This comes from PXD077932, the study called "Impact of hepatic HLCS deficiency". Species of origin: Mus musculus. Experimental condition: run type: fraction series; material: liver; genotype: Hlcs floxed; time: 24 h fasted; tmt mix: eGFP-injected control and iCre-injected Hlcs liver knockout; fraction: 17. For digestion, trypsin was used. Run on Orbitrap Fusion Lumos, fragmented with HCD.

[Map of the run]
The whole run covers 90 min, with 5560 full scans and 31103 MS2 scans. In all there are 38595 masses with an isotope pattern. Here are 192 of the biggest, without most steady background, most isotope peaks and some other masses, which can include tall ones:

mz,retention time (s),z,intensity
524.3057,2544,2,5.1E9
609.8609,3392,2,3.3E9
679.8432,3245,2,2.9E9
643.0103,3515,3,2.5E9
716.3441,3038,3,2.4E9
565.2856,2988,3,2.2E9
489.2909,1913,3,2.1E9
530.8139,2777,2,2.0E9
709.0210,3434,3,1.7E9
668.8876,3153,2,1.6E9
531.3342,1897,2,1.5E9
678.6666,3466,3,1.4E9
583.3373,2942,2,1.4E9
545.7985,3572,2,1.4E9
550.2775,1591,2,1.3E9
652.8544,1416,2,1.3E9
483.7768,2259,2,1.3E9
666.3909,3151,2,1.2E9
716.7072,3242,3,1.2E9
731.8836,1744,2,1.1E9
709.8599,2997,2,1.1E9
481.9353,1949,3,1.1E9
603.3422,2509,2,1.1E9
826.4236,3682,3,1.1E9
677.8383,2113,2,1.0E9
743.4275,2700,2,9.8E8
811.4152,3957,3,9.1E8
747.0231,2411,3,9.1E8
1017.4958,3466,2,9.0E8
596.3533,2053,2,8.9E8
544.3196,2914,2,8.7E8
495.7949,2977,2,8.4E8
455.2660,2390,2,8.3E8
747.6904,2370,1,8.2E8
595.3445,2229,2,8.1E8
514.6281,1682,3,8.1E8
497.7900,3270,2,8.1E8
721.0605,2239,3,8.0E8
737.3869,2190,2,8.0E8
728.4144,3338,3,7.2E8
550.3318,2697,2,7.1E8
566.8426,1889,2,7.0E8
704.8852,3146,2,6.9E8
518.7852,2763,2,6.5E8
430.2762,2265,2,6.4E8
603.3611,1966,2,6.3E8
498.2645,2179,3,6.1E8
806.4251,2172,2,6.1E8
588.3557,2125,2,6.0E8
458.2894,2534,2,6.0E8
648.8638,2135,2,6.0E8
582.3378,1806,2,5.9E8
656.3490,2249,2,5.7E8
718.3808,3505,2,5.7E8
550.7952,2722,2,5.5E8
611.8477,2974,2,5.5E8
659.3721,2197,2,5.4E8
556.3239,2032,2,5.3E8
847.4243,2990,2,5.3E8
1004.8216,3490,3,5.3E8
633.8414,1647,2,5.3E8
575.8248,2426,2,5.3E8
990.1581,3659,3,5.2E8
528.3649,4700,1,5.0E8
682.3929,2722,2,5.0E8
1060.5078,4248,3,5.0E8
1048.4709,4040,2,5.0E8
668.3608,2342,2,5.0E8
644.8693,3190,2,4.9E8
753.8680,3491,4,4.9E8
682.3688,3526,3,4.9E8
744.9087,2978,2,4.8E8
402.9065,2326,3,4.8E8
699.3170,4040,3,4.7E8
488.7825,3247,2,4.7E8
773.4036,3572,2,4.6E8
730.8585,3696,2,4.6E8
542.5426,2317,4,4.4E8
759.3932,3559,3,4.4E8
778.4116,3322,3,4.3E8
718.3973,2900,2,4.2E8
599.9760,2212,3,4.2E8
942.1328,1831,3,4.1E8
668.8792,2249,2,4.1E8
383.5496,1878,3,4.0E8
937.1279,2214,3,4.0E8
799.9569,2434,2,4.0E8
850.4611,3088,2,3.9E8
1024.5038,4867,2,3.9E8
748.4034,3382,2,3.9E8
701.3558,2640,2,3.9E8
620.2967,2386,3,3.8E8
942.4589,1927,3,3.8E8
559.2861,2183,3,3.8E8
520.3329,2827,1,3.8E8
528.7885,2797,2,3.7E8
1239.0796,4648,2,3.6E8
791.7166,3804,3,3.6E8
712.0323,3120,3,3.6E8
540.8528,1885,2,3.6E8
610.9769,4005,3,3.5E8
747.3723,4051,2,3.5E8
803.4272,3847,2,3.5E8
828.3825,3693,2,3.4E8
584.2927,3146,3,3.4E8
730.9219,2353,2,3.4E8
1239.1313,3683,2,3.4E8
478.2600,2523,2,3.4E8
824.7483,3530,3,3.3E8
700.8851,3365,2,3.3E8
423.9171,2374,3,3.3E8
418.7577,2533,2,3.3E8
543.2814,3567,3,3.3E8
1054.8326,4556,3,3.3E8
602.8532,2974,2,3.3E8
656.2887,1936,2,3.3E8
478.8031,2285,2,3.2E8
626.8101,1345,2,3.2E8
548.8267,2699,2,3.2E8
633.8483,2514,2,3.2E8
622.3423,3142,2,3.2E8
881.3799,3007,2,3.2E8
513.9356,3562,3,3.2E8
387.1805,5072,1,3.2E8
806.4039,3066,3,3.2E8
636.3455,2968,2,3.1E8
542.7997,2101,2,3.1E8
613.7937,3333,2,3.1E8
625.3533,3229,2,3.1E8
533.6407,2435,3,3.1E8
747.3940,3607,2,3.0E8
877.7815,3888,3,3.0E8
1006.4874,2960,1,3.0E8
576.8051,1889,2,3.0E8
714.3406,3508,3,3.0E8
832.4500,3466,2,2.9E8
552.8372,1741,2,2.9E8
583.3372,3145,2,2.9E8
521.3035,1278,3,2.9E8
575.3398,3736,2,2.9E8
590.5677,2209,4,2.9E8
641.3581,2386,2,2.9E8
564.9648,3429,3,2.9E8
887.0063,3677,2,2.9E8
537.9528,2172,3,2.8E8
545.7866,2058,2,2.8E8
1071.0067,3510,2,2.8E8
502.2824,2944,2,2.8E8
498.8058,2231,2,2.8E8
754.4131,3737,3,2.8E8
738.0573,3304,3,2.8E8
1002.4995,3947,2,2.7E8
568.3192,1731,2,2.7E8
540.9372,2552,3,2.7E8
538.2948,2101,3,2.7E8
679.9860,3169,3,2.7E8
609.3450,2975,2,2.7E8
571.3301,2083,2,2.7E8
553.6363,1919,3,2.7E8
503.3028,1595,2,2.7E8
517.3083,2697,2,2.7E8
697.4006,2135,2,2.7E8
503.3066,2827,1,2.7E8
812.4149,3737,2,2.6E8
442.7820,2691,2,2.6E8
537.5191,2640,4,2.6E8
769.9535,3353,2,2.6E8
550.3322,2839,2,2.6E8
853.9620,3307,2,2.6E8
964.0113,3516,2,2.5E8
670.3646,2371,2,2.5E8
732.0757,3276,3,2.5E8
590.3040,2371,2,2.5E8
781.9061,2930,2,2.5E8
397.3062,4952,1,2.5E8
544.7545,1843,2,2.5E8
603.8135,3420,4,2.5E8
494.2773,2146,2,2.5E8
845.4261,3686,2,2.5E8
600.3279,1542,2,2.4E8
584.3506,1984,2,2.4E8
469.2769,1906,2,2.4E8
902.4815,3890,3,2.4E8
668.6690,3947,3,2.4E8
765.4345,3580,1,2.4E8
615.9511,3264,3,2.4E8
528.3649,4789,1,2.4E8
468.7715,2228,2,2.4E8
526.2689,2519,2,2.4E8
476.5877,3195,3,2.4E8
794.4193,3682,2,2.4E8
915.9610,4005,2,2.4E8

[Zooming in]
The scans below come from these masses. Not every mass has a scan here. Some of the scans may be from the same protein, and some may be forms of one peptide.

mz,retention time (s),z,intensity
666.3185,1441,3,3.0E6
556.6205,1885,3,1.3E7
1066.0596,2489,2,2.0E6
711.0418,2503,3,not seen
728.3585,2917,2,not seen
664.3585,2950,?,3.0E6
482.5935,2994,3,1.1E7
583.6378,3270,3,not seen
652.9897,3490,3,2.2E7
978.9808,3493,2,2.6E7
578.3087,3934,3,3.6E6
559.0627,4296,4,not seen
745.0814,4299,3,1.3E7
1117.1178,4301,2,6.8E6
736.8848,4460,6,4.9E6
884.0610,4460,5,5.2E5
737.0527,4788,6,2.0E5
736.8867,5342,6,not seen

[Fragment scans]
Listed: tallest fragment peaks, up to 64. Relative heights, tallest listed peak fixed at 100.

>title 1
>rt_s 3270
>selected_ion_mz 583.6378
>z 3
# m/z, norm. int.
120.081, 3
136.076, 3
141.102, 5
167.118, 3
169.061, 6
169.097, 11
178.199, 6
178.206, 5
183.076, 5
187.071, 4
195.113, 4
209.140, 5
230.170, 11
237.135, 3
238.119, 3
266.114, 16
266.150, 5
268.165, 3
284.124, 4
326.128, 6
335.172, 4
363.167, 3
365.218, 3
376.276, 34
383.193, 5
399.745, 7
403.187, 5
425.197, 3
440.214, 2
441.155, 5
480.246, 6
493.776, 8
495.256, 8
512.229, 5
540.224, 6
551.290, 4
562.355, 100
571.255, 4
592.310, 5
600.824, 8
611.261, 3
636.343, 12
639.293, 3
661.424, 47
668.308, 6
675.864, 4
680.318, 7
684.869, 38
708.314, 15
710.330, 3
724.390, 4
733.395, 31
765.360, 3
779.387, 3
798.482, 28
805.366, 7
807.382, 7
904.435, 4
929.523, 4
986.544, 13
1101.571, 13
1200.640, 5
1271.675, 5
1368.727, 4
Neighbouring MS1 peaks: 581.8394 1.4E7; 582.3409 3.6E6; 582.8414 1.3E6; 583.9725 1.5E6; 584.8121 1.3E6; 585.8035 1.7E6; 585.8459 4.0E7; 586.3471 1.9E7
Ion assignments: 376.276 y(1) +K[TMT6plex] | 562.355 y(2) +W | 661.424 y(3) +V | 798.482 y(4) +H | 399.745 y(4)^2+ | 929.523 y(5) +M | 986.544 y(6) +G | 493.776 y(6)^2+ | 1101.571 y(7) +D | 551.290 y(7)^2+ | 1200.640 y(8) +V | 600.824 y(8)^2+ | 1271.675 y(9) +A | 636.343 y(9)^2+ | 1368.727 y(10) +P | 684.869 y(10)^2+ | 733.395 y(11)^2+ +P | 187.071 b(2) +EG | 284.124 b(3) +P | 592.310 y(8)-NH3^2+ | 675.864 y(10)-H2O^2+ | 724.390 y(11)-H2O^2+ | 169.061 b(2)-H2O | 266.114 b(3)-H2O | 363.167 b(4)-H2O | 141.102 int. PA-CO | 167.118 int. PP-CO | 169.097 int. PA | 195.113 int. PP | 209.140 int. HV-CO | 237.135 int. HV | 266.150 int. PPA | 268.165 int. PAV | 326.128 int. GMH | 365.218 int. PPAV | 383.193 int. PAVD | 425.197 int. GMHV | 440.214 int. PAVDG | 441.155 int. DGMH | 480.246 int. PPAVD | 571.255 int. PAVDGM | 230.170 intact tag
Assignment: EGPPPAVDGMHVWK[TMT6plex] (very strong, 99%)
From: Prenylcysteine oxidase 1 (Pcyox1, Q9CQF9)

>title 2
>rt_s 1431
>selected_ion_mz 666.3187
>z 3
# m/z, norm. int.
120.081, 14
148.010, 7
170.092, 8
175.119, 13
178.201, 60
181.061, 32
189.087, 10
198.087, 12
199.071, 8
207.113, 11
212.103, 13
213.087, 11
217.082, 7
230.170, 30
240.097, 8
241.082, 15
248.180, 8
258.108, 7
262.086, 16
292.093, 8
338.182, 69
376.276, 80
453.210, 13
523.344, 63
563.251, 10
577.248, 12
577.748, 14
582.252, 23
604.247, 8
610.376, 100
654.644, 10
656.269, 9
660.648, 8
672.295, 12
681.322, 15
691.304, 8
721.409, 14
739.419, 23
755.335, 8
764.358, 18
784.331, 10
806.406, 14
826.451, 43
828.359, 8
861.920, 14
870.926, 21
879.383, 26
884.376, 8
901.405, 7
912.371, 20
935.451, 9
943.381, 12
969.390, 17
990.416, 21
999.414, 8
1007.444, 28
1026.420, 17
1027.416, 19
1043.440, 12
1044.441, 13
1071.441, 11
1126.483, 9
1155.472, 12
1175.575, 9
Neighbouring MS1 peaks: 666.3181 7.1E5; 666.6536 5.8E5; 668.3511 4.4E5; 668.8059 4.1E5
Ion assignments: 376.276 y(1) +K[TMT6plex] | 523.344 y(2) +F | 610.376 y(3) +S | 739.419 y(4) +E | 826.451 y(5) +S | 258.108 b(2) +QE | 672.295 b(5) +EER | 1043.440 b(9) | 721.409 y(4)-H2O | 240.097 b(2)-H2O | 241.082 b(2)-NH3 | 912.371 b(7)-NH3 | 969.390 b(8)-NH3 | 1026.420 b(9)-NH3 | 577.248 b(10)-H2O^2+ | 660.648 precursor-NH3^3+ | 189.087 int. SE-CO | 199.071 int. SE-H2O | 217.082 int. SE | 120.081 imm(F) | 230.170 intact tag | 577.748 b(10)-H2O^2+ 13C | 1027.416 b(9)-NH3 13C | 1044.441 b(9) 13C
Assignment: QEEERQEGGQSESFK[TMT6plex] (very strong, 99%)
From: Probable ATP-dependent RNA helicase DDX46 (Ddx46, Q569Z5)

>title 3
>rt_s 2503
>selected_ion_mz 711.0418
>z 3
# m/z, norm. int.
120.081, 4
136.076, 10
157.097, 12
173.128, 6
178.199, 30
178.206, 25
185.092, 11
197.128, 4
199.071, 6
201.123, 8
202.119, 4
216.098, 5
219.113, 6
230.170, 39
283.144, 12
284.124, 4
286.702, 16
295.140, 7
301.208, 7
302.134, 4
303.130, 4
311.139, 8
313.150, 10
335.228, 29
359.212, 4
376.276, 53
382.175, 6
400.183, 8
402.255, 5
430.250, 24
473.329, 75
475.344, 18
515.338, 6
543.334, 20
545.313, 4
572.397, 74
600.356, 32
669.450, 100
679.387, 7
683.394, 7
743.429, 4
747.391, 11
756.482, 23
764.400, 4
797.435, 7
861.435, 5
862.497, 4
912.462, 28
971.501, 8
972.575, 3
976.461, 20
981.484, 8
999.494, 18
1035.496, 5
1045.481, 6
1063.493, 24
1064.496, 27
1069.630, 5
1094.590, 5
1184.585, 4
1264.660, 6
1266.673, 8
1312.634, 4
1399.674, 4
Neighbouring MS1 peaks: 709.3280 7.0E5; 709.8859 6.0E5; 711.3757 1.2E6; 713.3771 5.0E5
Ion assignments: 376.276 y(1) +K[TMT6plex] | 475.344 y(2) +V | 572.397 y(3) +P | 286.702 y(3)^2+ | 669.450 y(4) +P | 335.228 y(4)^2+ | 756.482 y(5) +S | 301.208 b(1) +[TMT6plex]-A | 430.250 b(2) +E | 543.334 b(3) +L | 600.356 b(4) +G | 747.391 b(5) +M[Oxidation] | 861.435 b(6) +N | 976.461 b(7) +D | 1063.493 b(8) +S | 683.394 b(5)-CH4SO | 797.435 b(6)-CH4SO | 912.462 b(7)-CH4SO | 999.494 b(8)-CH4SO | 1045.481 b(8)-H2O | 402.255 a(2) | 515.338 a(3) | 1035.496 a(8) | 157.097 int. SP-CO | 185.092 int. SP | 197.128 int. PV | 216.098 int. SQ | 295.140 int. PSQ-H2O | 303.130 int. SQS | 313.150 int. PSQ | 400.183 int. SPSQ | 230.170 intact tag | 1064.496 b(8) 13C
Assignment: [TMT6plex]-AELGM[Oxidation]NDSPSQSPPVK[TMT6plex] (very strong, 99%)
From: Acetyl-coenzyme A synthetase, cytoplasmic (Acss2, Q9QXG4)

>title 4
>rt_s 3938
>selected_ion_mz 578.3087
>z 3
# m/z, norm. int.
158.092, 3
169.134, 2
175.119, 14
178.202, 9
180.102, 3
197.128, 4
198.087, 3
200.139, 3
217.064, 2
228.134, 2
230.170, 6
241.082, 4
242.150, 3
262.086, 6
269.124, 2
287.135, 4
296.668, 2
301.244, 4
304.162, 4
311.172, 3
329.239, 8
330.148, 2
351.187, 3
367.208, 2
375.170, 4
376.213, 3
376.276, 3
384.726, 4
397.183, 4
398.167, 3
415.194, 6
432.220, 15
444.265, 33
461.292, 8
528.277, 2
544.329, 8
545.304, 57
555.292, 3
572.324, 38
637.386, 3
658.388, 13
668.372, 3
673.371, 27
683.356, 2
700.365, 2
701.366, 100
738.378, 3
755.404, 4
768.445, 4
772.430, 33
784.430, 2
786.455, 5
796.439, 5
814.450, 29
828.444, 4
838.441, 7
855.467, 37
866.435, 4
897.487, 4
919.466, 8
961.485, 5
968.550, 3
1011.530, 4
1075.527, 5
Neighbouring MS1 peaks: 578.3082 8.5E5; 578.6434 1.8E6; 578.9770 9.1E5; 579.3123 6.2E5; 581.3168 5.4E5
Ion assignments: 175.119 y(1) +R | 304.162 y(2) +E | 432.220 y(3) +Q | 545.304 y(4) +I | 658.388 y(5) +I | 772.430 y(6) +N | 919.466 y(7) +M[Oxidation] | 329.239 b(1) +[TMT6plex]-V | 444.265 b(2) +D | 572.324 b(3) +Q | 701.366 b(4) +E | 814.450 b(5) +I | 961.485 b(6) +M[Oxidation] | 1075.527 b(7) +N | 158.092 y(1)-NH3 | 287.135 y(2)-NH3 | 415.194 y(3)-NH3 | 528.277 y(4)-NH3 | 755.404 y(6)-NH3 | 855.467 y(7)-CH4SO | 968.550 y(8)-CH4SO | 555.292 b(3)-NH3 | 683.356 b(4)-H2O | 796.439 b(5)-H2O | 897.487 b(6)-CH4SO | 1011.530 b(7)-CH4SO | 301.244 a(1) | 544.329 a(3) | 673.371 a(4) | 786.455 a(5) | 200.139 int. NI-CO | 228.134 int. NI | 242.150 int. IQ | 262.086 int. M[Oxidation]N | 375.170 int. IM[Oxidation]N | 230.170 intact tag
Assignment: [TMT6plex]-VDQEIM[Oxidation]NIIQER (very strong, 99%)
From: NADH dehydrogenase [ubiquinone] 1 beta subcomplex subunit 10 (Ndufb10, Q9DCS9)

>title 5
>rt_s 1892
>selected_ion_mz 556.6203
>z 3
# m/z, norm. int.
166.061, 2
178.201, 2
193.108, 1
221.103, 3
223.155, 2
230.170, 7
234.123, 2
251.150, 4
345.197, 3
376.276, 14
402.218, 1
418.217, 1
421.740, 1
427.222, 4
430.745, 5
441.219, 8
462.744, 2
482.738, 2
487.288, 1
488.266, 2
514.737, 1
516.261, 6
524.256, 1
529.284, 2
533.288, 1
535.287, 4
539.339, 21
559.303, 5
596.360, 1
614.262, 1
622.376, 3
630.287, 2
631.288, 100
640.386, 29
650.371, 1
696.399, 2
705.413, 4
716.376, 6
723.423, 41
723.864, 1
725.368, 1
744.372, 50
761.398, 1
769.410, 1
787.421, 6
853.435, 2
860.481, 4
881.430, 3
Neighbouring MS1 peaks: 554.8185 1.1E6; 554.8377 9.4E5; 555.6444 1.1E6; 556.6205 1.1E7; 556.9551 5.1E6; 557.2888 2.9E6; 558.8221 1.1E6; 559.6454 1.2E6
Ion assignments: 376.276 y(1) +K[TMT6plex] | 539.339 y(2) +Y | 640.386 y(3) +T | 787.421 y(4) +M[Oxidation] | 462.744 y(5)^2+ +H | 345.197 b(1) +[TMT6plex]-D | 402.218 b(2) +G | 516.261 b(3) +N | 631.288 b(4) +D | 744.372 b(5) +L | 881.430 b(6) +H | 441.219 b(6)^2+ | 514.737 b(7)^2+ +M[Oxidation] | 622.376 y(3)-H2O | 723.423 y(4)-CH4SO | 769.410 y(4)-H2O | 860.481 y(5)-CH4SO | 430.745 y(5)-CH4SO^2+ | 614.262 b(4)-NH3 | 488.266 a(3) | 716.376 a(5) | 853.435 a(6) | 535.287 precursor-CH4SO^3+ | 223.155 int. LH-CO | 251.150 int. LH | 230.170 intact tag
Assignment: [TMT6plex]-DGNDLHM[Oxidation]TYK[TMT6plex] (very strong, 99%)
From: DnaJ homolog subfamily A member 2 (Dnaja2, Q9QYJ0)

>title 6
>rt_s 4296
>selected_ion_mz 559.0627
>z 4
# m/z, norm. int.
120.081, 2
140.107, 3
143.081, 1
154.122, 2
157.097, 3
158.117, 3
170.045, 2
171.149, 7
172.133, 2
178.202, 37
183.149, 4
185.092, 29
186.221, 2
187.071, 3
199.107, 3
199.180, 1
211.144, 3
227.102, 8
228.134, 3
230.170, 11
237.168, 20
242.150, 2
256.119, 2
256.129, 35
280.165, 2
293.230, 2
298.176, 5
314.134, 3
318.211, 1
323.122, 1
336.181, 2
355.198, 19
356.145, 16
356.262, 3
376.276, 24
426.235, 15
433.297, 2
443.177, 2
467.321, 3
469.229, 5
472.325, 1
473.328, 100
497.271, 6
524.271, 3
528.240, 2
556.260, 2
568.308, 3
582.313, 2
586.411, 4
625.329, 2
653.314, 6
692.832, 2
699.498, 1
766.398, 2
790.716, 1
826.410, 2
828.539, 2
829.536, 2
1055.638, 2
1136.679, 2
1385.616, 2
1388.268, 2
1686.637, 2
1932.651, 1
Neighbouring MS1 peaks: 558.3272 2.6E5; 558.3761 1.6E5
Ion assignments: 376.276 y(1) +K[TMT6plex] | 473.328 y(2) +P | 237.168 y(2)^2+ | 586.411 y(3) +L | 699.498 y(4) +L | 828.539 y(5) +E | 185.092 b(2) +[Acetyl]-AA | 256.129 b(3) +A | 355.198 b(4) +V | 426.235 b(5) +A | 497.271 b(6) +A | 568.308 b(7) +A | 625.329 b(8) +G | 157.097 a(2) | 228.134 a(3) | 143.081 int. AA | 183.149 int. PL-CO | 187.071 int. GE | 199.107 int. EP-CO | 211.144 int. PL | 227.102 int. EP | 242.150 int. AAV | 280.165 int. PLS-H2O | 298.176 int. PLS | 314.134 int. SPE | 356.145 int. PEE | 443.177 int. SPEE | 469.229 int. PEEL | 524.271 int. PLSPE | 582.313 int. PEELL | 653.314 int. PLSPEE | 230.170 intact tag
Assignment: [Acetyl]-AAAVAAAGAGEPLSPEELLPK[TMT6plex] (very strong, 99%)
From: Mitochondrial import receptor subunit TOM22 homolog (Tomm22, Q9CPQ3)

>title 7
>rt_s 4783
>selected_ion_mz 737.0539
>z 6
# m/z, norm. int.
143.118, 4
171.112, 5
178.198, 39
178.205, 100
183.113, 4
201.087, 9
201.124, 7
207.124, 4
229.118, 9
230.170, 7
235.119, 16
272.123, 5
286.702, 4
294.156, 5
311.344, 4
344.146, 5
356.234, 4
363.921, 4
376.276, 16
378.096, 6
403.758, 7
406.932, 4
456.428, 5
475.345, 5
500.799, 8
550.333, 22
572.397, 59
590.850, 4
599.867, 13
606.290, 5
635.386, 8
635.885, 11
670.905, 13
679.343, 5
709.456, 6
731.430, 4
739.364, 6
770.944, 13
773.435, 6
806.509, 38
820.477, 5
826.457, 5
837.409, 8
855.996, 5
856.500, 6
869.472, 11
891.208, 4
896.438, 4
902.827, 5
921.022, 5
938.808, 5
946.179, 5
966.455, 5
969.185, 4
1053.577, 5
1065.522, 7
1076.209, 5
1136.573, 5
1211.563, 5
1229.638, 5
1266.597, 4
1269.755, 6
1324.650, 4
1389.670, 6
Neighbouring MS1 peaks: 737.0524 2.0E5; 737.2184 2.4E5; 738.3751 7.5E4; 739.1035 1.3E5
Ion assignments: 376.276 y(1) +K[TMT6plex] | 475.345 y(2) +V | 572.397 y(3) +P | 286.702 y(3)^2+ | 709.456 y(4) +H | 806.509 y(5) +P | 403.758 y(5)^2+ | 500.799 y(7)^2+ +GH | 550.333 y(8)^2+ +V | 599.867 y(9)^2+ +V | 1269.755 y(10) +A | 635.386 y(10)^2+ | 670.905 y(11)^2+ +A | 770.944 y(13)^2+ +AE | 820.477 y(14)^2+ +V | 855.996 y(15)^2+ +A | 1053.577 y(18)^2+ +EHE | 773.435 y(20)^3+ +LV | 272.123 int. AEA | 294.156 int. VGH | 230.170 intact tag | 635.885 y(10)^2+ 13C | 856.500 y(15)^2+ 13C
Assignment: [TMT6plex]-DM[Oxidation]LNVSGHLLSTAEVESALVEHEAVAEAAVVGHPHPVK[TMT6plex] (strong, 85%)
From: Acetyl-coenzyme A synthetase, cytoplasmic (Acss2, Q9QXG4)

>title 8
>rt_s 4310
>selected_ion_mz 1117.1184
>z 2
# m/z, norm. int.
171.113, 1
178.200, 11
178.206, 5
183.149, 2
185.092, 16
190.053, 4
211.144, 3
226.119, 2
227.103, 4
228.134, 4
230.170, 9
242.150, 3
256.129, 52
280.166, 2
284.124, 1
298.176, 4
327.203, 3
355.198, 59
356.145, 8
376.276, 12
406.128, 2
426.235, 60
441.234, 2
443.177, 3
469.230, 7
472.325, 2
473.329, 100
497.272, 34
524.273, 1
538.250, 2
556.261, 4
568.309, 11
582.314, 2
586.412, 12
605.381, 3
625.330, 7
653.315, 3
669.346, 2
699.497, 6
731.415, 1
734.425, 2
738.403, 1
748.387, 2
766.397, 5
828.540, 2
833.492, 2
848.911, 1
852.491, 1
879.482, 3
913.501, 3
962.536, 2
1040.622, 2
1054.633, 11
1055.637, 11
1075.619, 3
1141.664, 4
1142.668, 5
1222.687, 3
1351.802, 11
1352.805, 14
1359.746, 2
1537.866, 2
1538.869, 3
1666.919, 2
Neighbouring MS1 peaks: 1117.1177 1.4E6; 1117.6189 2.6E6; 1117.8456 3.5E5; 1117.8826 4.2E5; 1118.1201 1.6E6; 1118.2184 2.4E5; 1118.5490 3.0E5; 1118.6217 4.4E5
Same neutral mass as scan 6, at another charge and at about the same time. Shared peaks include scan 6's b(6), b(7), b(8), y(1), y(2), y(3), y(4) and y(5).
Ion assignments: 376.276 y(1) +K[TMT6plex] | 473.329 y(2) +P | 586.412 y(3) +L | 699.497 y(4) +L | 828.540 y(5) +E | 1054.633 y(7) +PE | 1141.664 y(8) +S | 1351.802 y(10) +PL | 1537.866 y(12) +GE | 185.092 b(2) +[Acetyl]-AA | 256.129 b(3) +A | 355.198 b(4) +V | 426.235 b(5) +A | 497.272 b(6) +A | 568.309 b(7) +A | 625.330 b(8) +G | 228.134 a(3) | 327.203 a(4) | 171.113 int. AV | 183.149 int. PL-CO | 211.144 int. PL | 227.103 int. EP | 242.150 int. AAV | 280.166 int. PLS-H2O | 284.124 int. GEP | 298.176 int. PLS | 356.145 int. PEE | 443.177 int. SPEE | 469.230 int. PEEL | 524.273 int. PLSPE | 582.314 int. PEELL | 653.315 int. PLSPEE | 230.170 intact tag | 1055.637 y(7) 13C | 1142.668 y(8) 13C | 1352.805 y(10) 13C | 1538.869 y(12) 13C
Assignment: [Acetyl]-AAAVAAAGAGEPLSPEELLPK[TMT6plex] (very strong, 99%)
From: Mitochondrial import receptor subunit TOM22 homolog (Tomm22, Q9CPQ3)

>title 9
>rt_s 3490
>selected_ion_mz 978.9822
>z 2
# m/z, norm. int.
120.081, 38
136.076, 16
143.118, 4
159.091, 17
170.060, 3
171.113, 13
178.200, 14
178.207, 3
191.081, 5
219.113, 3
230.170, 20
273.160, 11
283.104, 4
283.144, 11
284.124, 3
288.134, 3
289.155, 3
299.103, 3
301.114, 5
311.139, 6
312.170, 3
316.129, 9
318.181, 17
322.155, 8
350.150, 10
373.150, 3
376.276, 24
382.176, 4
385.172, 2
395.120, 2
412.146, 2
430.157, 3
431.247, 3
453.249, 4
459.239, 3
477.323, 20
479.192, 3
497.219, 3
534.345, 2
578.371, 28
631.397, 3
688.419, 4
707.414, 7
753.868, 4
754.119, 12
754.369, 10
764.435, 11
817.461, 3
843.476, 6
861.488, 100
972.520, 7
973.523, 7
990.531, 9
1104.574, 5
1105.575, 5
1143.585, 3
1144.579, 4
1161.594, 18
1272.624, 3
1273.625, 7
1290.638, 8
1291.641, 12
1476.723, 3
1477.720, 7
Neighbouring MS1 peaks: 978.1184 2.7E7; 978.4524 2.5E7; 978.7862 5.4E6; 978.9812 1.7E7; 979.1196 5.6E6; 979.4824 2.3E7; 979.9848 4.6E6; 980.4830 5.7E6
Ion assignments: 376.276 y(1) +K[TMT6plex] | 477.323 y(2) +T | 578.371 y(3) +T | 707.414 y(4) +E | 764.435 y(5) +G | 861.488 y(6) +P | 990.531 y(7) +E | 1104.574 y(8) +N | 1161.594 y(9) +G | 1290.638 y(10) +E | 1476.723 y(11) +W | 171.113 b(2) +VA | 318.181 b(3) +F | 843.476 y(6)-H2O | 972.520 y(7)-H2O | 1143.585 y(9)-H2O | 1144.579 y(9)-NH3 | 1272.624 y(10)-H2O | 143.118 a(2) | 219.113 int. AF | 283.104 int. EGN-H2O | 283.144 int. FY-CO | 284.124 int. EPG | 288.134 int. WE-CO | 301.114 int. EGN | 311.139 int. FY | 316.129 int. WE | 322.155 int. YW-CO | 350.150 int. YW | 373.150 int. WEG | 382.176 int. AFY | 385.172 int. PGET | 430.157 int. EGNE | 479.192 int. YWE | 497.219 int. FYW | 120.081 imm(F) | 136.076 imm(Y) | 159.091 imm(W) | 230.170 intact tag | 973.523 y(7)-H2O 13C | 1105.575 y(8) 13C
Assignment: VAFYWEGNEPGETTK[TMT6plex] (very strong, 99%)
From: Acetyl-coenzyme A synthetase, cytoplasmic (Acss2, Q9QXG4)

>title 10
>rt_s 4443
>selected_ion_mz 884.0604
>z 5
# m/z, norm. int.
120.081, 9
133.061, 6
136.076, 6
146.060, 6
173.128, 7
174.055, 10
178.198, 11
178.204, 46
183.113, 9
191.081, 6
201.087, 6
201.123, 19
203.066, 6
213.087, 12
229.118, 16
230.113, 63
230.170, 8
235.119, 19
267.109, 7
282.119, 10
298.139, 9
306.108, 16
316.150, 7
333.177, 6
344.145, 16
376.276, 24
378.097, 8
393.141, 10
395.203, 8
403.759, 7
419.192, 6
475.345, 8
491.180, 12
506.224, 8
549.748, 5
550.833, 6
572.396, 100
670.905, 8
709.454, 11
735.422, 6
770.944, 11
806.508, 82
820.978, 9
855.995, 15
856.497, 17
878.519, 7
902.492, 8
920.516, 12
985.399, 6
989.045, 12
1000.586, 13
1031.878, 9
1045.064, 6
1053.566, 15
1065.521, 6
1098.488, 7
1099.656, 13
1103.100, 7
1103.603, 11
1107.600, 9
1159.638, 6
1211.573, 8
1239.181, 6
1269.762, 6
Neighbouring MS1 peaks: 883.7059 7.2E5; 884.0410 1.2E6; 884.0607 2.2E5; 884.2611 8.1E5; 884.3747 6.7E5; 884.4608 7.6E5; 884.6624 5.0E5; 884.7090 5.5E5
Relative to scan 7, this peptide measures about 1.01 Da lighter. Shared peaks include scan 7's y(4), y(5), y(5)^2+, y(10), y(11)^2+, y(13)^2+, y(15)^2+ and y(18)^2+.
Ion assignments: 376.276 y(1) +K[TMT6plex] | 475.345 y(2) +V | 572.396 y(3) +P | 709.454 y(4) +H | 806.508 y(5) +P | 403.759 y(5)^2+ | 1000.586 y(7) +GH | 1099.656 y(8) +V | 1269.762 y(10) +AV | 670.905 y(11)^2+ +A | 735.422 y(12)^2+ +E | 770.944 y(13)^2+ +A | 855.995 y(15)^2+ +AV | 920.516 y(16)^2+ +E | 989.045 y(17)^2+ +H | 1053.566 y(18)^2+ +E | 1103.100 y(19)^2+ +V | 1159.638 y(20)^2+ +L | 229.118 b(2) +ID | 344.145 b(3) +D | 491.180 b(4) +M[Oxidation] | 1098.488 b(10) | 549.748 b(10)^2+ | 1211.573 b(11) +L | 201.123 a(2) | 316.150 a(3) | 201.087 int. AE | 235.119 int. HP | 267.109 int. EH | 282.119 int. SGH | 378.097 int. DDM[Oxidation] | 395.203 int. SGHL | 230.170 intact tag | 856.497 y(15)^2+ 13C | 1103.603 y(19)^2+ 13C
Assignment: IDDM[Oxidation]LNVSGHLLSTAEVESALVEHEAVAEAAVVGHPHPVK[TMT6plex] (very strong, 98%)
From: Acetyl-coenzyme A synthetase, cytoplasmic (Acss2, Q9QXG4)

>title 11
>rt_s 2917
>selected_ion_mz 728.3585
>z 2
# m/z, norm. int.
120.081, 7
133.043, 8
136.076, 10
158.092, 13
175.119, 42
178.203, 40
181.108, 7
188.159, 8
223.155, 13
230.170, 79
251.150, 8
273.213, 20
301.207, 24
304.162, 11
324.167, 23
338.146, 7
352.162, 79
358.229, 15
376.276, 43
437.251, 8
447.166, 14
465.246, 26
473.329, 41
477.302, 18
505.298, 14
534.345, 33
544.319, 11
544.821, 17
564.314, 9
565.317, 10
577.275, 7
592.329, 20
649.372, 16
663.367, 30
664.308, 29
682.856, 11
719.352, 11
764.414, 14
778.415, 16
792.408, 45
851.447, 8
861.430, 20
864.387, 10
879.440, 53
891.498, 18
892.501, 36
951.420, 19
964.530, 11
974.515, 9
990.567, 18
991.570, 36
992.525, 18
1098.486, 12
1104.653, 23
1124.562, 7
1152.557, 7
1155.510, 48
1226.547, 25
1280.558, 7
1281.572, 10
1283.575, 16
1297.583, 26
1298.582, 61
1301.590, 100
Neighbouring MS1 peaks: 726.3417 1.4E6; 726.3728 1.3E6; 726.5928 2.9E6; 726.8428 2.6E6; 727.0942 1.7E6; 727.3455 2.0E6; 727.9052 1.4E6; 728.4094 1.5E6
Ion assignments: 175.119 y(1) +R | 304.162 y(2) +E | 577.275 y(4) +LC[Carbamidomethyl] | 664.308 y(5) +S | 864.387 y(7) +AE | 951.420 y(8) +S | 1098.486 y(9) +F | 1155.510 y(10) +G | 301.207 b(1) +[TMT6plex]-A | 358.229 b(2) +G | 505.298 b(3) +F | 592.329 b(4) +S | 663.367 b(5) +A | 792.408 b(6) +E | 879.440 b(7) +S | 992.525 b(8) +L | 1152.557 b(9) +C[Carbamidomethyl] | 158.092 y(1)-NH3 | 447.166 y(3)-NH3 | 861.430 b(7)-H2O | 974.515 b(8)-H2O | 273.213 a(1) | 477.302 a(3) | 764.414 a(6) | 851.447 a(7) | 964.530 a(8) | 1124.562 a(9) | 719.352 precursor-H2O^2+ | 120.081 imm(F) | 133.043 imm(C(cam)) | 230.170 intact tag
Assignment: [TMT6plex]-AGFSAESLC[Carbamidomethyl]ER (very strong, 99%)
From: Acetyl-coenzyme A synthetase, cytoplasmic (Acss2, Q9QXG4)

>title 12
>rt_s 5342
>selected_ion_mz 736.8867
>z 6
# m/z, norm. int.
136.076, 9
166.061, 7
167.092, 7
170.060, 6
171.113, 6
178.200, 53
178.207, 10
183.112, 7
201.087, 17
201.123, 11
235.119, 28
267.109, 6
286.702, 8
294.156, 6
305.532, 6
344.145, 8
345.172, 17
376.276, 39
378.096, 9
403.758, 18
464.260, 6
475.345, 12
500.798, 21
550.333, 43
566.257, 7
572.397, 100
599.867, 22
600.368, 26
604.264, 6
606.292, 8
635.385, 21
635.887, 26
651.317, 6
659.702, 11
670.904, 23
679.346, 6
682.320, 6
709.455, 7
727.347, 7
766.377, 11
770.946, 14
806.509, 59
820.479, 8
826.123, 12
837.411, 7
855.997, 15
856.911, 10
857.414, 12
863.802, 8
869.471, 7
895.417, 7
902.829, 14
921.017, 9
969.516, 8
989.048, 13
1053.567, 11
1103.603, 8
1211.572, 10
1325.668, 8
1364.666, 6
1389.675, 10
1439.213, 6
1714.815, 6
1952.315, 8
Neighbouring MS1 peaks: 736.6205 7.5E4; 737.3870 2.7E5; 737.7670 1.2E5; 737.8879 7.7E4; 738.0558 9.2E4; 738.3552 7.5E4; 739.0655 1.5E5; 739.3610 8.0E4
The same neutral mass as scan 10, at another charge, but 15 min later. Shared peaks include that scan's y(4), y(5), y(5)^2+, y(11)^2+, y(13)^2+, y(15)^2+, y(17)^2+ and y(18)^2+.
Ion assignments: 376.276 y(1) +K[TMT6plex] | 475.345 y(2) +V | 572.397 y(3) +P | 286.702 y(3)^2+ | 709.455 y(4) +H | 806.509 y(5) +P | 403.758 y(5)^2+ | 500.798 y(7)^2+ +GH | 550.333 y(8)^2+ +V | 599.867 y(9)^2+ +V | 635.385 y(10)^2+ +A | 670.904 y(11)^2+ +A | 770.946 y(13)^2+ +AE | 820.479 y(14)^2+ +V | 855.997 y(15)^2+ +A | 989.048 y(17)^2+ +HE | 659.702 y(17)^3+ | 1053.567 y(18)^2+ +E | 826.123 y(22)^3+ | 344.145 b(3) +IDD | 604.264 b(5) +M[Oxidation]L | 1211.572 b(11) | 606.292 b(11)^2+ | 856.911 b(16)^2+ | 201.123 a(2) | 171.113 int. AV | 201.087 int. AE | 235.119 int. HP | 267.109 int. EH | 294.156 int. VGH | 378.096 int. DDM[Oxidation] | 600.368 y(9)^2+ 13C | 635.887 y(10)^2+ 13C | 857.414 b(16)^2+ 13C
Assignment: IDDM[Oxidation]LNVSGHLLSTAEVESALVEHEAVAEAAVVGHPHPVK[TMT6plex] (very strong, 98%)
From: Acetyl-coenzyme A synthetase, cytoplasmic (Acss2, Q9QXG4)

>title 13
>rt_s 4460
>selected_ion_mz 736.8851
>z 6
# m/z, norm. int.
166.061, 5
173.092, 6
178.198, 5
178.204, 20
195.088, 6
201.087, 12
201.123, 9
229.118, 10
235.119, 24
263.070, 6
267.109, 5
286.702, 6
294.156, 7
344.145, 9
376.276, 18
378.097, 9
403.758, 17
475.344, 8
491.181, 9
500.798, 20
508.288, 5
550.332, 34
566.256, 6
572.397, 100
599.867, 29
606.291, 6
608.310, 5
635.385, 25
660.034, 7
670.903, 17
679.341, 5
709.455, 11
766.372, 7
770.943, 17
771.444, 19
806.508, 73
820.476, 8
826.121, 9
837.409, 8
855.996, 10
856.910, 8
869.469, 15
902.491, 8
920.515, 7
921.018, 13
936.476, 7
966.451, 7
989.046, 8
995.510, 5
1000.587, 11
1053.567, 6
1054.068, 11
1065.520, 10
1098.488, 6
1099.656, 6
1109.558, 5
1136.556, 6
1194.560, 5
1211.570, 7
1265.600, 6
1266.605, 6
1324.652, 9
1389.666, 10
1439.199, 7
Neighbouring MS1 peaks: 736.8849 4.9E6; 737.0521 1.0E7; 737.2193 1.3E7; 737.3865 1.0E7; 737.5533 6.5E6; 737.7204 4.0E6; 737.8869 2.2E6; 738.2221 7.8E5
Same neutral mass as scan 10, at another charge and at about the same time. Shared peaks include that scan's y(7), y(8), y(11)^2+, y(13)^2+, y(15)^2+, y(16)^2+, y(17)^2+ and y(18)^2+.
Ion assignments: 376.276 y(1) +K[TMT6plex] | 475.344 y(2) +V | 572.397 y(3) +P | 286.702 y(3)^2+ | 709.455 y(4) +H | 806.508 y(5) +P | 403.758 y(5)^2+ | 1000.587 y(7) +GH | 500.798 y(7)^2+ | 1099.656 y(8) +V | 550.332 y(8)^2+ | 599.867 y(9)^2+ +V | 635.385 y(10)^2+ +A | 670.903 y(11)^2+ +A | 770.943 y(13)^2+ +AE | 820.476 y(14)^2+ +V | 855.996 y(15)^2+ +A | 920.515 y(16)^2+ +E | 989.046 y(17)^2+ +H | 1053.567 y(18)^2+ +E | 826.121 y(22)^3+ | 229.118 b(2) +ID | 344.145 b(3) +D | 491.181 b(4) +M[Oxidation] | 1098.488 b(10) | 1211.570 b(11) +L | 606.291 b(11)^2+ | 1324.652 b(12) +L | 856.910 b(16)^2+ | 201.123 a(2) | 173.092 int. TA | 195.088 int. GH | 201.087 int. AE | 235.119 int. HP | 263.070 int. DM[Oxidation] | 267.109 int. EH | 294.156 int. VGH | 378.097 int. DDM[Oxidation] | 771.444 y(13)^2+ 13C | 921.018 y(16)^2+ 13C | 1054.068 y(18)^2+ 13C
Assignment: IDDM[Oxidation]LNVSGHLLSTAEVESALVEHEAVAEAAVVGHPHPVK[TMT6plex] (very strong, 98%)
From: Acetyl-coenzyme A synthetase, cytoplasmic (Acss2, Q9QXG4)

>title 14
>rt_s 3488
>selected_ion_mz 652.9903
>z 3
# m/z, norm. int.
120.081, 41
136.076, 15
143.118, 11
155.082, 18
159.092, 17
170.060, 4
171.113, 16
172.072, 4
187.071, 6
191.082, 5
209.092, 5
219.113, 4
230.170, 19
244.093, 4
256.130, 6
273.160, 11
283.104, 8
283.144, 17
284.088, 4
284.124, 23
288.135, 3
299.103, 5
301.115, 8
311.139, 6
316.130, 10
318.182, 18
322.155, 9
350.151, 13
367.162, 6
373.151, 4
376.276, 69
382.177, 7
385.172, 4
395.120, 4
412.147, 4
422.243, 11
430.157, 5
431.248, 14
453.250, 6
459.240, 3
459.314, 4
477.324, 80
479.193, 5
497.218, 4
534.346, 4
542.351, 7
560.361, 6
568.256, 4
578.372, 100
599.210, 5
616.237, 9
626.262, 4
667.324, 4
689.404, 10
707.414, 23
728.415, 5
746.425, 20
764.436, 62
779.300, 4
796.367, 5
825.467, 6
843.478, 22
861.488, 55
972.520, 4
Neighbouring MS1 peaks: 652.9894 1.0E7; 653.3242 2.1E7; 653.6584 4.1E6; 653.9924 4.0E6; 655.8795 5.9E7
The same neutral mass as scan 9, at another charge and at about the same time. Recurring here: that scan's b(2), b(3), y(1), y(2), y(3), y(4), y(5) and y(6).
Ion assignments: 376.276 y(1) +K[TMT6plex] | 477.324 y(2) +T | 578.372 y(3) +T | 707.414 y(4) +E | 764.436 y(5) +G | 861.488 y(6) +P | 431.248 y(6)^2+ | 171.113 b(2) +VA | 318.182 b(3) +F | 667.324 b(5) +YW | 796.367 b(6) +E | 459.314 y(2)-H2O | 560.361 y(3)-H2O | 689.404 y(4)-H2O | 746.425 y(5)-H2O | 843.478 y(6)-H2O | 422.243 y(6)-H2O^2+ | 972.520 y(7)-H2O | 143.118 a(2) | 155.082 int. PG | 172.072 int. GN | 187.071 int. EG | 219.113 int. AF | 244.093 int. NE | 283.104 int. EGN-H2O | 283.144 int. FY-CO | 284.124 int. EPG | 288.135 int. WE-CO | 301.115 int. EGN | 311.139 int. FY | 316.130 int. WE | 322.155 int. YW-CO | 350.151 int. YW | 373.151 int. WEG | 382.177 int. AFY | 385.172 int. PGET | 430.157 int. EGNE | 479.193 int. YWE | 497.218 int. FYW | 568.256 int. AFYW | 626.262 int. FYWE | 120.081 imm(F) | 136.076 imm(Y) | 159.092 imm(W) | 230.170 intact tag
Assignment: VAFYWEGNEPGETTK[TMT6plex] (very strong, 99%)
From: Acetyl-coenzyme A synthetase, cytoplasmic (Acss2, Q9QXG4)

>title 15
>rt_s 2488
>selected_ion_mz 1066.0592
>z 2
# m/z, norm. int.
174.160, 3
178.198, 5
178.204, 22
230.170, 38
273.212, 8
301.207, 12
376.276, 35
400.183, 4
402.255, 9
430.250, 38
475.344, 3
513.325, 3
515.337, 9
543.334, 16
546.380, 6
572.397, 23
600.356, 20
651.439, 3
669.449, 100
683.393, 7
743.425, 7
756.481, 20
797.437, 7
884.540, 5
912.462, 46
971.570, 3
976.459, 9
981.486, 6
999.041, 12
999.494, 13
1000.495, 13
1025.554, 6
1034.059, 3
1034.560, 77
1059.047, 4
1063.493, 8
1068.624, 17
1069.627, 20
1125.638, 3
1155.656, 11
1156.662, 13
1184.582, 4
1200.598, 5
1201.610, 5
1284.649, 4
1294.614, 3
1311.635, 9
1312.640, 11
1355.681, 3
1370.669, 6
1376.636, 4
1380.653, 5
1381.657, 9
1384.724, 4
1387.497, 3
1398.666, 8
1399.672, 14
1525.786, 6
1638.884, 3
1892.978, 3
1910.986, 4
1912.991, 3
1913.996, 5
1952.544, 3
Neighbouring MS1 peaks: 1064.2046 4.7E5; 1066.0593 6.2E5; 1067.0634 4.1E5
Same neutral mass as scan 3, at another charge and at about the same time. Shared peaks include that scan's b(4), b(7), b(8), y(1), y(2), y(3), y(4) and y(5).
Ion assignments: 376.276 y(1) +K[TMT6plex] | 475.344 y(2) +V | 572.397 y(3) +P | 669.449 y(4) +P | 756.481 y(5) +S | 884.540 y(6) +Q | 971.570 y(7) +S | 1068.624 y(8) +P | 1155.656 y(9) +S | 1384.724 y(11) +ND | 301.207 b(1) +[TMT6plex]-A | 430.250 b(2) +E | 543.334 b(3) +L | 600.356 b(4) +G | 976.459 b(7) +M[Oxidation]ND | 1063.493 b(8) +S | 651.439 y(4)-H2O | 683.393 b(5)-CH4SO | 797.437 b(6)-CH4SO | 912.462 b(7)-CH4SO | 999.494 b(8)-CH4SO | 1311.635 b(11)-CH4SO | 1398.666 b(12)-CH4SO | 273.212 a(1) | 402.255 a(2) | 515.337 a(3) | 1034.059 precursor-CH4SO^2+ | 400.183 int. SPSQ | 230.170 intact tag | 1000.495 b(8)-CH4SO 13C | 1069.627 y(8) 13C | 1156.662 y(9) 13C | 1312.640 b(11)-CH4SO 13C | 1399.672 b(12)-CH4SO 13C
Assignment: [TMT6plex]-AELGM[Oxidation]NDSPSQSPPVK[TMT6plex] (very strong, 99%)
From: Acetyl-coenzyme A synthetase, cytoplasmic (Acss2, Q9QXG4)

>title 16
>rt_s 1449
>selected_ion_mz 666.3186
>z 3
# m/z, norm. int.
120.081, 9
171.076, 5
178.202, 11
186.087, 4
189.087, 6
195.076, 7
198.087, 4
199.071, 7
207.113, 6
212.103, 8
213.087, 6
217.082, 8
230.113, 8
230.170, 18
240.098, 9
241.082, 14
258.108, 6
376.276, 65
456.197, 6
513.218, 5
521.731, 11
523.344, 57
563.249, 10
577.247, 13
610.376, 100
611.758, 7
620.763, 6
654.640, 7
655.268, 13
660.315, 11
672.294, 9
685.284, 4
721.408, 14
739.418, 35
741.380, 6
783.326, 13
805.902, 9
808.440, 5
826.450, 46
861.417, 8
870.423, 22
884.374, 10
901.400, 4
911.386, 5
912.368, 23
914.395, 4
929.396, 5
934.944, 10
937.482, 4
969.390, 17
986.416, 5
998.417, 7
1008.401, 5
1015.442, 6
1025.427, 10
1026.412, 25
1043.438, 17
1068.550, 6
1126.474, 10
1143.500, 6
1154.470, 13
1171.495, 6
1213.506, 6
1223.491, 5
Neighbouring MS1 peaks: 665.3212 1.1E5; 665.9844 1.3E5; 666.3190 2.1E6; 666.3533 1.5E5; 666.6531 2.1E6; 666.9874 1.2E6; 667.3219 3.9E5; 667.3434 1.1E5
Same precursor as scan 2 and at about the same time. Recurring here: that scan's b(2), b(5), b(9), y(1), y(2), y(3), y(4) and y(5).
Ion assignments: 376.276 y(1) +K[TMT6plex] | 523.344 y(2) +F | 610.376 y(3) +S | 739.418 y(4) +E | 826.450 y(5) +S | 1068.550 y(8) +GGQ | 741.380 y(11)^2+ +RQE | 805.902 y(12)^2+ +E | 870.423 y(13)^2+ +E | 934.944 y(14)^2+ +E | 258.108 b(2) +QE | 672.294 b(5) +EER | 929.396 b(7) +QE | 986.416 b(8) +G | 1043.438 b(9) +G | 1171.495 b(10) +Q | 721.408 y(4)-H2O | 808.440 y(5)-H2O | 937.482 y(6)-NH3 | 861.417 y(13)-H2O^2+ | 240.098 b(2)-H2O | 241.082 b(2)-NH3 | 655.268 b(5)-NH3 | 783.326 b(6)-NH3 | 911.386 b(7)-H2O | 912.368 b(7)-NH3 | 456.197 b(7)-H2O^2+ | 969.390 b(8)-NH3 | 1025.427 b(9)-H2O | 1026.412 b(9)-NH3 | 513.218 b(9)-H2O^2+ | 1154.470 b(10)-NH3 | 577.247 b(10)-H2O^2+ | 620.763 b(11)-H2O^2+ | 685.284 b(12)-H2O^2+ | 230.113 a(2) | 901.400 a(7) | 1015.442 a(9) | 1143.500 a(10) | 660.315 precursor-H2O^3+ | 186.087 int. GQ | 189.087 int. SE-CO | 199.071 int. SE-H2O | 217.082 int. SE | 120.081 imm(F) | 230.170 intact tag
Assignment: QEEERQEGGQSESFK[TMT6plex] (very strong, 99%)
From: Probable ATP-dependent RNA helicase DDX46 (Ddx46, Q569Z5)

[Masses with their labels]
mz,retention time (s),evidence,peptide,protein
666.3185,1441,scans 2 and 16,QEEERQEGGQSESFK[TMT6plex],Ddx46
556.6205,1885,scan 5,[TMT6plex]-DGNDLHM[Oxidation]TYK[TMT6plex],Dnaja2
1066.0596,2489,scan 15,[TMT6plex]-AELGM[Oxidation]NDSPSQSPPVK[TMT6plex],Acss2
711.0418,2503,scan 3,[TMT6plex]-AELGM[Oxidation]NDSPSQSPPVK[TMT6plex],Acss2
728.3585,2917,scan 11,[TMT6plex]-AGFSAESLC[Carbamidomethyl]ER,Acss2
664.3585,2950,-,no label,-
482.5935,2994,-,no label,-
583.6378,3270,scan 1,EGPPPAVDGMHVWK[TMT6plex],Pcyox1
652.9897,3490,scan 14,VAFYWEGNEPGETTK[TMT6plex],Acss2
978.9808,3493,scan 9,VAFYWEGNEPGETTK[TMT6plex],Acss2
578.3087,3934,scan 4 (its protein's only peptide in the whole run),[TMT6plex]-VDQEIM[Oxidation]NIIQER,Ndufb10 (rests on one peptide)
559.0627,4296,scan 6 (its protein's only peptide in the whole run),[Acetyl]-AAAVAAAGAGEPLSPEELLPK[TMT6plex],Tomm22 (rests on one peptide)
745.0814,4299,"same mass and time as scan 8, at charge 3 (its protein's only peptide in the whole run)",[Acetyl]-AAAVAAAGAGEPLSPEELLPK[TMT6plex],Tomm22 (rests on one peptide)
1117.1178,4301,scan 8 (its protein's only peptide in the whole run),[Acetyl]-AAAVAAAGAGEPLSPEELLPK[TMT6plex],Tomm22 (rests on one peptide)
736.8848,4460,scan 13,IDDM[Oxidation]LNVSGHLLSTAEVESALVEHEAVAEAAVVGHPHPVK[TMT6plex],Acss2
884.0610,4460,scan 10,IDDM[Oxidation]LNVSGHLLSTAEVESALVEHEAVAEAAVVGHPHPVK[TMT6plex],Acss2
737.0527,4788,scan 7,[TMT6plex]-DM[Oxidation]LNVSGHLLSTAEVESALVEHEAVAEAAVVGHPHPVK[TMT6plex],Acss2
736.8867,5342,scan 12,IDDM[Oxidation]LNVSGHLLSTAEVESALVEHEAVAEAAVVGHPHPVK[TMT6plex],Acss2

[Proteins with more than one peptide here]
- Scans 3, 7, 9, 10, 11, 12, 13, 14 and 15: 5 peptides of Acetyl-coenzyme A synthetase, cytoplasmic (Acss2, Q9QXG4). These scans cover residues 121-135, 192-202, 256-271 and 568-607 of its 701 residues.